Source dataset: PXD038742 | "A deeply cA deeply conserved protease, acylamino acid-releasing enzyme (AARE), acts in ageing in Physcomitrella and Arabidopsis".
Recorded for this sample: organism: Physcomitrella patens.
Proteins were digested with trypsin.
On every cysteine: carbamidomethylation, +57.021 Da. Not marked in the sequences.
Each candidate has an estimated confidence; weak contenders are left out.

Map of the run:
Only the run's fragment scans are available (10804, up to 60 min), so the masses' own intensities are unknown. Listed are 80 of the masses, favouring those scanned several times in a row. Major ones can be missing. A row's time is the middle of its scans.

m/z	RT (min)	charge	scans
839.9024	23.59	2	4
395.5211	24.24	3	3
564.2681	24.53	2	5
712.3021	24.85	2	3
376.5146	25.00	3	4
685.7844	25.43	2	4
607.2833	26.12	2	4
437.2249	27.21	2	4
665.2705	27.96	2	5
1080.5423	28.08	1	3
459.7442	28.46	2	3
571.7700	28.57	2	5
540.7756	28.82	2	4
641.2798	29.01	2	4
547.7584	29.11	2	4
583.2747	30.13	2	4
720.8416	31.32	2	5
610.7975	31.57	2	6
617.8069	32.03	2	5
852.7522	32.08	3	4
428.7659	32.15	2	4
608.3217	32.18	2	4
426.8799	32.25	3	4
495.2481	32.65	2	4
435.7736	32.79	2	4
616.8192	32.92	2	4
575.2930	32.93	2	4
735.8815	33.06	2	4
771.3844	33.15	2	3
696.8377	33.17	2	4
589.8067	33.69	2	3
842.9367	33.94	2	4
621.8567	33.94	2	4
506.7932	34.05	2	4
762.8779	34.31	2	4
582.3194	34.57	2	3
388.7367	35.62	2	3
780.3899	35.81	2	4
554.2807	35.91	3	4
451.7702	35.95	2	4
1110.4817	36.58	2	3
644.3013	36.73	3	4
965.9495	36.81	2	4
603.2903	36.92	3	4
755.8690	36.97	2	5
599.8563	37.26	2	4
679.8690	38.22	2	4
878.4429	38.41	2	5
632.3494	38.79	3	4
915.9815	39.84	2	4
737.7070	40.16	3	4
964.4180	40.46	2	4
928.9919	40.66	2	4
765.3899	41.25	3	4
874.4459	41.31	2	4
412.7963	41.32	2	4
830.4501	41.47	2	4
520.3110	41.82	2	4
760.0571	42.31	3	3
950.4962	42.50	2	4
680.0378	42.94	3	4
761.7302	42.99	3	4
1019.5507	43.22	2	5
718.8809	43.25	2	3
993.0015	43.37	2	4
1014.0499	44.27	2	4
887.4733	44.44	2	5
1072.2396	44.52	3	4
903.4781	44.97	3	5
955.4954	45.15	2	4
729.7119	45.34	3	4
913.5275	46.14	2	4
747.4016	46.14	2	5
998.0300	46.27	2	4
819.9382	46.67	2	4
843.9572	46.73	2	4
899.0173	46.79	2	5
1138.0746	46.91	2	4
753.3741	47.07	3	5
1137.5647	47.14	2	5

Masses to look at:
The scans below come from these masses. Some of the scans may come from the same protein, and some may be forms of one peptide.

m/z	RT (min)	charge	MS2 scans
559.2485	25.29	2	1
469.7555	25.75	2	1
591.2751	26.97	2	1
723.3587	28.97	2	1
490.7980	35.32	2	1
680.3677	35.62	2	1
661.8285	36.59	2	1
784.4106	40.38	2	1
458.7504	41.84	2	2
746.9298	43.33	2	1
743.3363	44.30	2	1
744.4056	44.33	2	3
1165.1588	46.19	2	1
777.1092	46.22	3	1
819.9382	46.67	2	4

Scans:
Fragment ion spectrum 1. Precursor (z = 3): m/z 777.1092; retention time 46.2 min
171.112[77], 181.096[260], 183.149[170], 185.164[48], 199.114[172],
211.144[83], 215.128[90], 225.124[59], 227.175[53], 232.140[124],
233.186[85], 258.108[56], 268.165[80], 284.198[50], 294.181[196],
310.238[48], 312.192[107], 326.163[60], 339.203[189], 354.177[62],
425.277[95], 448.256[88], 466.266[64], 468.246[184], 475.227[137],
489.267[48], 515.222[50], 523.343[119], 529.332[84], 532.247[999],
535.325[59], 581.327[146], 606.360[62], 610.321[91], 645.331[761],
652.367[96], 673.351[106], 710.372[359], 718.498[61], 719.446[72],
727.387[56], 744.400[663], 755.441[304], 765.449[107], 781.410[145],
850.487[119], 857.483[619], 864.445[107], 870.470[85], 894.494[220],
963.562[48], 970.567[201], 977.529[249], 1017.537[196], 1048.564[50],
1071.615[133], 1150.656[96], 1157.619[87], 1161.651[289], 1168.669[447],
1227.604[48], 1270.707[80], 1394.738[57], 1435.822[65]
Labelled peaks:
GL internal 171.112
y3^2+ 181.096
LP-CO internal 183.149
LP internal 211.144
IL internal 227.175
y2 232.140
QE internal 258.108
PGL internal 268.165
LPT-H2O internal 294.181
LPT internal 312.192
PIQ internal 339.203
LPTI internal 425.277
PGLPT internal 466.266
PIQE internal 468.246
y4 475.227
y5-NH3 515.222
y5 532.247
PIQEL internal 581.327
y6 645.331
b6 652.367
PIQELE internal 710.372
y7 744.400
b7 765.449
y8 857.483
b8 894.494
y9 970.567
b10 1048.564
y10 1071.615
y11-H2O 1150.656
b11 1161.651
y11 1168.669
y14 1435.822
Plausible peptides:
* ALPIQELEPGLPTILVLGNEGR: 99%
Source protein: rRNA methyltransferase 1, mitochondrial (LOC112294482, A0A2K1J4B0, Physcomitrium patens)

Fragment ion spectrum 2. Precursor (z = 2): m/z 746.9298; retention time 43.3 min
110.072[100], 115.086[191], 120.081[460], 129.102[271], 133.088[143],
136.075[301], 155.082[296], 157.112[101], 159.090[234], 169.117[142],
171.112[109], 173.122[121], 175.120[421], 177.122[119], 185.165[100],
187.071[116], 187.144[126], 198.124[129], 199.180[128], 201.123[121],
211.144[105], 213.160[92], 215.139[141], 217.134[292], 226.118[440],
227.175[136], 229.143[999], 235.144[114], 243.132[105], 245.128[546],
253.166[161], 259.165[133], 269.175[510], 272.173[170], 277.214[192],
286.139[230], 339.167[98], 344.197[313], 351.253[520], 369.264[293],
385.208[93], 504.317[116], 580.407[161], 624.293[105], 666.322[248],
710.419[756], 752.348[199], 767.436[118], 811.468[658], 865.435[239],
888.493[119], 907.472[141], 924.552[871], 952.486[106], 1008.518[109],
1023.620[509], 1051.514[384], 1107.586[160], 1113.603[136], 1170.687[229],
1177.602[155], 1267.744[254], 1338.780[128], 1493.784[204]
Labelled peaks:
imm(F) 120.081
b2 155.082
y1 175.120
a3 198.124
b3 226.118
y2 272.173
PFV internal 344.197
y6 710.419
y7 811.468
y8 924.552
y9 1023.620
y10 1170.687
y11 1267.744
y12 1338.780
Plausible peptides:
* GPAPFVLTPEIVPR: 99%
Source protein: Eukaryotic translation initiation factor 3 subunit C (LOC112281649, A0A2K1KPT1, Physcomitrium patens)

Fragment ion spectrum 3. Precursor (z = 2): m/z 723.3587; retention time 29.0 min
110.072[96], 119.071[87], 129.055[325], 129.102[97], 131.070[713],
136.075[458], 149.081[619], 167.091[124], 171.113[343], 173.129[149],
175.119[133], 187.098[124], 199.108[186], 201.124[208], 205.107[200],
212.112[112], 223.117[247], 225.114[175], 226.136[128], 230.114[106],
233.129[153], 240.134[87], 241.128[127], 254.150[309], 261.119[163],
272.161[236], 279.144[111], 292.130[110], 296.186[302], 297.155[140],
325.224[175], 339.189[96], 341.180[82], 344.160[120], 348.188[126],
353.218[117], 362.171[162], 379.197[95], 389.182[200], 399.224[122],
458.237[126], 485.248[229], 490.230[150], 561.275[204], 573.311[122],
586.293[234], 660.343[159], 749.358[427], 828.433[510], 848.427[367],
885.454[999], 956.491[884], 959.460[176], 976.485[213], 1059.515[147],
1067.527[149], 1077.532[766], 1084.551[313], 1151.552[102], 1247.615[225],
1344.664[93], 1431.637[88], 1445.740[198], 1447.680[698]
Labelled peaks:
imm(Y) 136.075
a2 171.113
y1 175.119
b2 199.108
AGPA internal 297.155
b3-H2O 344.160
b3 362.171
PYQ internal 389.182
b4 490.230
y5 573.311
y6 660.343
y8 828.433
y9 885.454
y10 956.491
y11-NH3 1067.527
y11 1084.551
y12 1247.615
y13 1344.664
Plausible peptides:
* TPYQAGPASGINNR: 99%
Source protein: Eukaryotic translation initiation factor 3 subunit C (LOC112281649, A0A2K1KPT1, Physcomitrium patens)

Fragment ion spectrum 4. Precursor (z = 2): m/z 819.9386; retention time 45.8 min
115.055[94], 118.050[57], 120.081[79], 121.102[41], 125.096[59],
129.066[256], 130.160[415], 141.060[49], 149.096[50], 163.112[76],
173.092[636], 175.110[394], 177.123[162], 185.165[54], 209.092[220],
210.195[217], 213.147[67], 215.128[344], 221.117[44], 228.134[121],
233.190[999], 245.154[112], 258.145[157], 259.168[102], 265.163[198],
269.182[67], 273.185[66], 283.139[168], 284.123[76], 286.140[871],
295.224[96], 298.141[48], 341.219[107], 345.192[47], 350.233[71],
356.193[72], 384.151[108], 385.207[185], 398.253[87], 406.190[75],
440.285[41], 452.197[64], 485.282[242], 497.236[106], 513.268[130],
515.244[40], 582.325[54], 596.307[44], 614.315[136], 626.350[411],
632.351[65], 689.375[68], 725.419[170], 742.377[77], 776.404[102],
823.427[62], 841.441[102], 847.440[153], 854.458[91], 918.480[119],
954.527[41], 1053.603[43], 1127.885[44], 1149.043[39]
Labelled peaks: -
Plausible peptides: none found

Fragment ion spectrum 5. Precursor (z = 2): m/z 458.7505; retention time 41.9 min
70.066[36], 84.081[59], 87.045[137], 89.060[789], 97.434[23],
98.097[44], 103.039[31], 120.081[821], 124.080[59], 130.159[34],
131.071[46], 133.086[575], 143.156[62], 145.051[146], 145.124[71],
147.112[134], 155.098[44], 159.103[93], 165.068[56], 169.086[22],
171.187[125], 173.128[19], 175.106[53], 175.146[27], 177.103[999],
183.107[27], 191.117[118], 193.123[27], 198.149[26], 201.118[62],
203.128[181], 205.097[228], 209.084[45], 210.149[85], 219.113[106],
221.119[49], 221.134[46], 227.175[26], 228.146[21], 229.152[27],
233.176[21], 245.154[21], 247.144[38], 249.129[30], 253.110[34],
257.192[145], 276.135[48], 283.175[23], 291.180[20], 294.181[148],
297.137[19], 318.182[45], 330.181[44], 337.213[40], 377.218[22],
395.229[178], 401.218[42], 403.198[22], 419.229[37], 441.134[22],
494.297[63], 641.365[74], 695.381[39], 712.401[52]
Labelled peaks:
imm(K-NH3) 84.081
imm(F) 120.081
y1 147.112
a2 177.103
FA-CO internal 191.117
b2 205.097
FA internal 219.113
FV internal 247.144
b3 276.135
y2 294.181
AFV internal 318.182
y3-H2O 377.218
y3 395.229
AFVT internal 419.229
y4 494.297
y5 641.365
y6-NH3 695.381
y6 712.401
Plausible peptides:
* GFAFVTFK: 99%
Source protein: RRM domain-containing protein (LOC112291379, A0A2K1JG53, Physcomitrium patens)

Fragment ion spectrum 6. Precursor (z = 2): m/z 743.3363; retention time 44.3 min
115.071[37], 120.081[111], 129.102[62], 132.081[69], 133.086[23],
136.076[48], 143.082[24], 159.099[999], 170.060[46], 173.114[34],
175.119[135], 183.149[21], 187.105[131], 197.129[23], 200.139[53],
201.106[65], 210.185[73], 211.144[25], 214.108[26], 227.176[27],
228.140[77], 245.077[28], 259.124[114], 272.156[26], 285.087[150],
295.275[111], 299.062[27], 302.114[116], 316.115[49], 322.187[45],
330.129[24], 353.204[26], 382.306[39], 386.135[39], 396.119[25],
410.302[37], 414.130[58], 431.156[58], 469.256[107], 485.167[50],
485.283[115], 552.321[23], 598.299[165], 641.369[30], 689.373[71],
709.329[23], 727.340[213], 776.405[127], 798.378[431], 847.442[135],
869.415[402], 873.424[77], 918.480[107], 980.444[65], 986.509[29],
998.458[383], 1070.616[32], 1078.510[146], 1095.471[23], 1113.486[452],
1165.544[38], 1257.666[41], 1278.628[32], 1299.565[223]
Labelled peaks:
imm(F) 120.081
AA internal 143.082
y1 175.119
b2 187.105
DE internal 245.077
WD internal 302.114
DEA internal 316.115
y2 322.187
AEE internal 330.129
WDE internal 431.156
y3 469.256
y4 598.299
y5-H2O 709.329
y5 727.340
y6 798.378
y7 869.415
y8-H2O 980.444
y8 998.458
y9-H2O 1095.471
y9 1113.486
y10 1299.565
Plausible peptides:
* SVWDEAAEEFFR: 99%
Source protein: rRNA methyltransferase 1, mitochondrial (LOC112294482, A0A2K1J4B0, Physcomitrium patens)

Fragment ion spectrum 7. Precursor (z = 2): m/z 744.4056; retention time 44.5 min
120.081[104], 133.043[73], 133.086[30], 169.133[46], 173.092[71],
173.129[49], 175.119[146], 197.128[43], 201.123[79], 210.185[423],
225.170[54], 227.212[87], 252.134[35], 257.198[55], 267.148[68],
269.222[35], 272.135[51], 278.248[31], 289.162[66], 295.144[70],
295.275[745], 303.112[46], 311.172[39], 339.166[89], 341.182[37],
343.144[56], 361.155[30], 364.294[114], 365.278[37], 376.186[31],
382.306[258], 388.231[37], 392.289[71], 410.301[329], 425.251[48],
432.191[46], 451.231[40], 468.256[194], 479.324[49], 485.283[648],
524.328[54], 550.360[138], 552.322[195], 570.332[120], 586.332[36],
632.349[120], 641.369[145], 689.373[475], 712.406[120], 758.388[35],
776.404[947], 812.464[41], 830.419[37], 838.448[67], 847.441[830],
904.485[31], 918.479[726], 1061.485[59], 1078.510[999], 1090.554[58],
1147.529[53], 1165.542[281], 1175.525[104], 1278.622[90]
Labelled peaks: -
Plausible peptides: none found

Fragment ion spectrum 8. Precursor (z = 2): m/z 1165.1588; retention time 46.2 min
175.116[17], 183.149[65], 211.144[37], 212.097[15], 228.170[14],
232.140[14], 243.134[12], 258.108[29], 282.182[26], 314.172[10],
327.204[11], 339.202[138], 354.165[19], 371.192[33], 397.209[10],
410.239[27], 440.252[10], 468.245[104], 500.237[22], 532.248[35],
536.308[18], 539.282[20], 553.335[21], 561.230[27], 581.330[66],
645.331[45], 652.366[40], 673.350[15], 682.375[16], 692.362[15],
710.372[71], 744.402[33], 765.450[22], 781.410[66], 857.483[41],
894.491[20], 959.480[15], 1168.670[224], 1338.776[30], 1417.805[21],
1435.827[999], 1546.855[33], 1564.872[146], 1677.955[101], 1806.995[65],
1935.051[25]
The same neutral mass as scan 1, at another charge and at about the same time. Recurring here: that scan's b8, y2, y5, y6, y7, y8, y11 and y14.
Labelled peaks:
y1 175.116
LP-CO internal 183.149
LP internal 211.144
y2 232.140
EL internal 243.134
QE internal 258.108
b3 282.182
PIQ internal 339.202
IQE internal 371.192
LEPG internal 397.209
PIQE internal 468.245
QELE internal 500.237
y5 532.248
PIQEL internal 581.330
y6 645.331
b6 652.366
PIQELE internal 710.372
y7 744.402
b7 765.450
y8 857.483
b8 894.491
y11 1168.670
y13 1338.776
y14-H2O 1417.805
y14 1435.827
y15-H2O 1546.855
y15 1564.872
y16 1677.955
y17 1806.995
y18 1935.051
Plausible peptides:
* ALPIQELEPGLPTILVLGNEGR: 99%
Source protein: rRNA methyltransferase 1, mitochondrial (LOC112294482, A0A2K1J4B0, Physcomitrium patens)

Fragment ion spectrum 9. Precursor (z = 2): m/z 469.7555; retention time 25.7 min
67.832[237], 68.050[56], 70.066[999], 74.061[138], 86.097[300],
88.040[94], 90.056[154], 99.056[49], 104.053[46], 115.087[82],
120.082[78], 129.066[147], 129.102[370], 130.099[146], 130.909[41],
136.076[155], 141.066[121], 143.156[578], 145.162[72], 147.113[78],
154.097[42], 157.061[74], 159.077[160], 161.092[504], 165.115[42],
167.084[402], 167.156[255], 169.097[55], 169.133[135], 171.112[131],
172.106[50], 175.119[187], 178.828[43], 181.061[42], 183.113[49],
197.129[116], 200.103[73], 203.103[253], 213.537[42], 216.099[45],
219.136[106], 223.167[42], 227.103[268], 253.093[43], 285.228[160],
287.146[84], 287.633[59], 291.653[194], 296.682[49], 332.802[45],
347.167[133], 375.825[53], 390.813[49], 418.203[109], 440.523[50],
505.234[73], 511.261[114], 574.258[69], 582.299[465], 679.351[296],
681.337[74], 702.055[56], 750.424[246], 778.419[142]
Labelled peaks:
imm(P) 70.066
y1 90.056
y2 161.092
b5^2+ 291.653
b4 511.261
b5 582.299
b6 679.351
a7 750.424
b7 778.419
Plausible peptides:
* RPQEAPVAA: 98%
Source protein: ribulose-phosphate 3-epimerase (LOC112284833, A0A2K1KCT1, Physcomitrium patens)

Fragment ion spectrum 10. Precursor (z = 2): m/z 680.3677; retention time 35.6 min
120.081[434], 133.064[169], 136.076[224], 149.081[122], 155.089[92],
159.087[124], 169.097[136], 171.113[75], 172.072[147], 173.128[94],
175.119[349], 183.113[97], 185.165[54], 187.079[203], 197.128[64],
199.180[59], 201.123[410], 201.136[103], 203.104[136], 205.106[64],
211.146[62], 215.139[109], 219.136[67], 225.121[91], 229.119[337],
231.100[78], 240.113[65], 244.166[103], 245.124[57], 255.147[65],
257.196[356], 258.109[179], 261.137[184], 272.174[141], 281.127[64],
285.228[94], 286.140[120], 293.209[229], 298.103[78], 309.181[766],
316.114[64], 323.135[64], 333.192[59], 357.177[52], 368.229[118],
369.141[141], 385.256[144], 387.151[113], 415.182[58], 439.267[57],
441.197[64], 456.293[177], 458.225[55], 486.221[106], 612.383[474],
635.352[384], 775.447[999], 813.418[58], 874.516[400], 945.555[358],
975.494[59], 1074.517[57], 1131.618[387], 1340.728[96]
Labelled peaks:
imm(Y) 136.076
AP internal 169.097
AV internal 171.113
y1 175.119
a2 201.123
PI internal 211.146
b2 229.119
GEA internal 258.109
b3 286.140
EGE-H2O internal 298.103
EGE internal 316.114
GEAV internal 357.177
y3-NH3 368.229
y3 385.256
EGEA internal 387.151
b4 415.182
y4-NH3 439.267
y4 456.293
a5 458.225
b5 486.221
y6 612.383
y7 775.447
y8 874.516
y9 945.555
y11 1131.618
Plausible peptides:
* VEGEAVYGVAPIR: 99%
Source protein: rRNA methyltransferase 1, mitochondrial (LOC112294482, A0A2K1J4B0, Physcomitrium patens)

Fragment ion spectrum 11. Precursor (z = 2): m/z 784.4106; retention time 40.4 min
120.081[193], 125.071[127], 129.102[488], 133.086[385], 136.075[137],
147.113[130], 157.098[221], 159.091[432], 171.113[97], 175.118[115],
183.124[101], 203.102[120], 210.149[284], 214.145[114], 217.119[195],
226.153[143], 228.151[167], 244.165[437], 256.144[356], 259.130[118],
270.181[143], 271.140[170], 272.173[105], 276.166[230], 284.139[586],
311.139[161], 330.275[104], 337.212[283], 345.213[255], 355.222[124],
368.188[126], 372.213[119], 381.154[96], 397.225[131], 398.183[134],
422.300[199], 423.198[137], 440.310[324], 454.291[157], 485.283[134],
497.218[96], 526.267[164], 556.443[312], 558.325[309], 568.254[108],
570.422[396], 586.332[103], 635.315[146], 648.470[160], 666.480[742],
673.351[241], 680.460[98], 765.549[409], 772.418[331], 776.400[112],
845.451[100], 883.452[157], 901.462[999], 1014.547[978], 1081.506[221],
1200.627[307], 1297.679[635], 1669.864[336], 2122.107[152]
Labelled peaks:
a2 129.102
y1 147.113
b2 157.098
imm(W) 159.091
y2-H2O 226.153
y2 244.165
b3 271.140
y3 345.213
b4 368.188
PWI internal 397.225
NPW internal 398.183
PWIE internal 526.267
y6 558.325
y7 673.351
y8 772.418
y9-H2O 883.452
y9 901.462
y10 1014.547
y11 1200.627
y12 1297.679
Plausible peptides:
* GVNPWIEVDGGVTPK: 99%
Source protein: ribulose-phosphate 3-epimerase (LOC112284833, A0A2K1KCT1, Physcomitrium patens)

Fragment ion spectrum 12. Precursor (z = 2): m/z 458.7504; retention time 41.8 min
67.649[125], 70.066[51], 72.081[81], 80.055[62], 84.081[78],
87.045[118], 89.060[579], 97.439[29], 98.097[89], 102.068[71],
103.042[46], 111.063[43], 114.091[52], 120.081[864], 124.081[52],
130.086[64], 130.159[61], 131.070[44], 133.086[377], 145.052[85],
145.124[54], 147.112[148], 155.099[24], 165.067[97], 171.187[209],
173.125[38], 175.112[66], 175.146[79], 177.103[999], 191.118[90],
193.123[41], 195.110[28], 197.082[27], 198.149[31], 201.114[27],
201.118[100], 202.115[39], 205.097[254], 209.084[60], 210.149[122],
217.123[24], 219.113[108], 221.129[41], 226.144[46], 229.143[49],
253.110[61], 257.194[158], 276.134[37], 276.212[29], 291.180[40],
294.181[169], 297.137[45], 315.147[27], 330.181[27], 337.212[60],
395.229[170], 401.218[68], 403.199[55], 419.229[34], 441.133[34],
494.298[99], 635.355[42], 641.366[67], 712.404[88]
The same precursor as scan 5 and at about the same time. The peaks in common include scan 5's b2, b3, y1, y2, y3, y4, y5 and y6.
Labelled peaks:
imm(V) 72.081
imm(K-NH3) 84.081
imm(F) 120.081
y1-NH3 130.086
y1 147.112
a2 177.103
FA-CO internal 191.118
b2 205.097
FA internal 219.113
b3 276.134
y2 294.181
y3 395.229
AFVT internal 419.229
y4 494.298
y5 641.366
y6 712.404
Plausible peptides:
* GFAFVTFK: 99%
Source protein: RRM domain-containing protein (LOC112291379, A0A2K1JG53, Physcomitrium patens)

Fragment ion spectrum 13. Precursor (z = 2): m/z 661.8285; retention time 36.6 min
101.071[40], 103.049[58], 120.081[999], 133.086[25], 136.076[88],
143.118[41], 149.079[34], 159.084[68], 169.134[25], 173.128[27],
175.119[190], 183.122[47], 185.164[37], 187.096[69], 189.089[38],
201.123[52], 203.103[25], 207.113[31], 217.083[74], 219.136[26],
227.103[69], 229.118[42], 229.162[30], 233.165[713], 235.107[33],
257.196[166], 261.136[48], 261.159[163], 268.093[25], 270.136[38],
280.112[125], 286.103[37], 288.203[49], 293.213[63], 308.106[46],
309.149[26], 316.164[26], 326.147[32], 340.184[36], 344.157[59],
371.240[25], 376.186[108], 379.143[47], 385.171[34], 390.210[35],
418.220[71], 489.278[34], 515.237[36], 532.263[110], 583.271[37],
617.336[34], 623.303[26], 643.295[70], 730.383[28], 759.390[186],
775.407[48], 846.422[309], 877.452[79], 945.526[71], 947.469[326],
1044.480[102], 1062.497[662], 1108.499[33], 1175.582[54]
Labelled peaks:
imm(Q) 101.071
imm(F) 120.081
y1 175.119
TS internal 189.089
LD-CO internal 201.123
DT internal 217.083
LD internal 229.118
a2 233.165
b2 261.159
b3 376.186
y3 418.220
y4-NH3 515.237
y4 532.263
y5-NH3 643.295
y6 759.390
y7 846.422
y8 947.469
y9-H2O 1044.480
y9 1062.497
y10 1175.582
Plausible peptides:
* FLDTSVQNGWR: 99%
Source protein: rRNA methyltransferase 1, mitochondrial (LOC112294482, A0A2K1J4B0, Physcomitrium patens)

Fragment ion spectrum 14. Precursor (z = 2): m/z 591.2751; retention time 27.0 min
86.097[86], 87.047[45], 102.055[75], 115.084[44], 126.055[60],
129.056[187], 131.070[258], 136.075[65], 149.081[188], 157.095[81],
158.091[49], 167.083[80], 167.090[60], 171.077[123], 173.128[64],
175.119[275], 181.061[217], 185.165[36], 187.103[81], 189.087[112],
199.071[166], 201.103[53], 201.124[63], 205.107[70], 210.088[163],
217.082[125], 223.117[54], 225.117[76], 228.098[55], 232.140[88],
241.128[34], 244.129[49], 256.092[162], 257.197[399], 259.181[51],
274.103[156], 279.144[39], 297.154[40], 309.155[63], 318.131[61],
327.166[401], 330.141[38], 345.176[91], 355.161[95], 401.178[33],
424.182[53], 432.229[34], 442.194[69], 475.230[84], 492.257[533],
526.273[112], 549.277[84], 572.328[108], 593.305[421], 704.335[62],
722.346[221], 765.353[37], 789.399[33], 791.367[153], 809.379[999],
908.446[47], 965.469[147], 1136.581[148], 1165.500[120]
Labelled peaks:
a1 102.055
imm(Y) 136.075
GV internal 157.095
y1-NH3 158.091
y1 175.119
a2 189.087
b2-H2O 199.071
b2 217.082
y2 232.140
SGV internal 244.129
b3-H2O 256.092
b3 274.103
y5^2+ 297.154
SET internal 318.131
b4-H2O 355.161
b5-H2O 442.194
y4-NH3 475.230
y4 492.257
y5 593.305
y6-H2O 704.335
y6 722.346
y7-H2O 791.367
y7 809.379
y8 908.446
y9 965.469
Plausible peptides:
* ESGVSETPYGR: 99%
Source protein: rRNA methyltransferase 1, mitochondrial (LOC112294482, A0A2K1J4B0, Physcomitrium patens)

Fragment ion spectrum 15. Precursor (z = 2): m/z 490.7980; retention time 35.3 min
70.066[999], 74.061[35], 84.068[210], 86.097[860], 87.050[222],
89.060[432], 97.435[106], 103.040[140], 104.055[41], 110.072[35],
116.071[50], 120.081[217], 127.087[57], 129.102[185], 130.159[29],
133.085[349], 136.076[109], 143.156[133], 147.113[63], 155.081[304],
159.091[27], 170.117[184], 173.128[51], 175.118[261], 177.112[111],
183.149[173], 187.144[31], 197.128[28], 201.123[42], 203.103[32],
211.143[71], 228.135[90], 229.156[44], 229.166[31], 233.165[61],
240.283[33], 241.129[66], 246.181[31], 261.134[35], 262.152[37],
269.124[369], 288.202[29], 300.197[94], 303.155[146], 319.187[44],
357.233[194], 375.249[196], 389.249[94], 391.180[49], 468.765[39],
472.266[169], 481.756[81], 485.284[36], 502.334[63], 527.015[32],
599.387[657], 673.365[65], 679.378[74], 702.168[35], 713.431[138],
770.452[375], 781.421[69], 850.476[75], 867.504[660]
Labelled peaks:
imm(P) 70.066
imm(T) 74.061
imm(L/I) 86.097
PG-CO internal 127.087
PG internal 155.081
y1 175.118
a2 183.149
b2 211.143
PGN internal 269.124
y2 288.202
y5^2+ 300.197
y3 389.249
y4 502.334
y5 599.387
y6 713.431
y7 770.452
y8-NH3 850.476
y8 867.504
Plausible peptides:
* LPGNPITIR: 99%
Source protein: Photosynthesis system II assembly factor Ycf48/Hcf136-like domain-containing protein (PHYPA_019481, A0A2K1JCF0, Physcomitrium patens)

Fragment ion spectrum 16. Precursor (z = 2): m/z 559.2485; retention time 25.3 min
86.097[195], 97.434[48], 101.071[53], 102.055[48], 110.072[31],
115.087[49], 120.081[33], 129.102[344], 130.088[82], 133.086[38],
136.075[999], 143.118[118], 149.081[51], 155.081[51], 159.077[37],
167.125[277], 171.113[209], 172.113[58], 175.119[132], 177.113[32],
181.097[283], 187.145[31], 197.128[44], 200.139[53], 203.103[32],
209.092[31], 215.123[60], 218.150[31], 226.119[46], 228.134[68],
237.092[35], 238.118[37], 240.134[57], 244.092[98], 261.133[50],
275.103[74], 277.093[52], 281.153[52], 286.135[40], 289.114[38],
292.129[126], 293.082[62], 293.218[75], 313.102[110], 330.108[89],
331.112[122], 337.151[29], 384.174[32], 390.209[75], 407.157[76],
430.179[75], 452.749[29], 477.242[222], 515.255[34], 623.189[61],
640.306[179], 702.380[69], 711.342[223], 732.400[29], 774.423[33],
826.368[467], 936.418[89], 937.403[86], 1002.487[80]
Labelled peaks:
imm(Q) 101.071
imm(Y) 136.075
SA internal 159.077
y1 175.119
QD internal 244.092
b2-NH3 275.103
b2 292.129
y4 390.209
b3 407.157
y5 477.242
y6 640.306
y7 711.342
y8 826.368
y9-H2O 936.418
y9-NH3 937.403
Plausible peptides:
* YQDAYSSAGR: 99%
Source protein: Eukaryotic translation initiation factor 3 subunit C (LOC112281649, A0A2K1KPT1, Physcomitrium patens)

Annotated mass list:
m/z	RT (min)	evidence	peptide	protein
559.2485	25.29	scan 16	YQDAYSSAGR	Eukaryotic translation initiation factor 3 subunit C (A0A2K1KPT1)
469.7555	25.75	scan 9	RPQEAPVAA	ribulose-phosphate 3-epimerase (A0A2K1KCT1)
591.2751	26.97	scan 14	ESGVSETPYGR	rRNA methyltransferase 1, mitochondrial (A0A2K1J4B0)
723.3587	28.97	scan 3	TPYQAGPASGINNR	Eukaryotic translation initiation factor 3 subunit C (A0A2K1KPT1)
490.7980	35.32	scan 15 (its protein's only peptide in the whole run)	LPGNPITIR	Photosynthesis system II assembly factor Ycf48/Hcf136-like domain-containing protein (A0A2K1JCF0) (rests on one peptide)
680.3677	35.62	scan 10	VEGEAVYGVAPIR	rRNA methyltransferase 1, mitochondrial (A0A2K1J4B0)
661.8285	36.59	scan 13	FLDTSVQNGWR	rRNA methyltransferase 1, mitochondrial (A0A2K1J4B0)
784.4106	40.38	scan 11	GVNPWIEVDGGVTPK	ribulose-phosphate 3-epimerase (A0A2K1KCT1)
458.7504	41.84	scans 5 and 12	GFAFVTFK	RRM domain-containing protein (A0A2K1JG53)
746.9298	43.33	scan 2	GPAPFVLTPEIVPR	Eukaryotic translation initiation factor 3 subunit C (A0A2K1KPT1)
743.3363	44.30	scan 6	SVWDEAAEEFFR	rRNA methyltransferase 1, mitochondrial (A0A2K1J4B0)
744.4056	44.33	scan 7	unlabelled	-
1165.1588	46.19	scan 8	ALPIQELEPGLPTILVLGNEGR	rRNA methyltransferase 1, mitochondrial (A0A2K1J4B0)
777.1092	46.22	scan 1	ALPIQELEPGLPTILVLGNEGR	rRNA methyltransferase 1, mitochondrial (A0A2K1J4B0)
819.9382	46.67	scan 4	unlabelled	-

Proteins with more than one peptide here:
- Scans 1, 6, 8, 10, 13 and 14: 5 peptides of rRNA methyltransferase 1, mitochondrial (LOC112294482, A0A2K1J4B0, Physcomitrium patens). These scans cover residues 83-94, 111-121, 298-310, 469-479 and 489-510 of its 596 residues.
- Scans 2, 3 and 16: 3 peptides of Eukaryotic translation initiation factor 3 subunit C (LOC112281649, A0A2K1KPT1, Physcomitrium patens). These scans cover residues 475-488 and 910-933 of its 955 residues.
- Scans 9 and 11: 2 peptides of ribulose-phosphate 3-epimerase (LOC112284833, A0A2K1KCT1, Physcomitrium patens). These scans cover residues 227-241 and 278-286 of its 286 residues.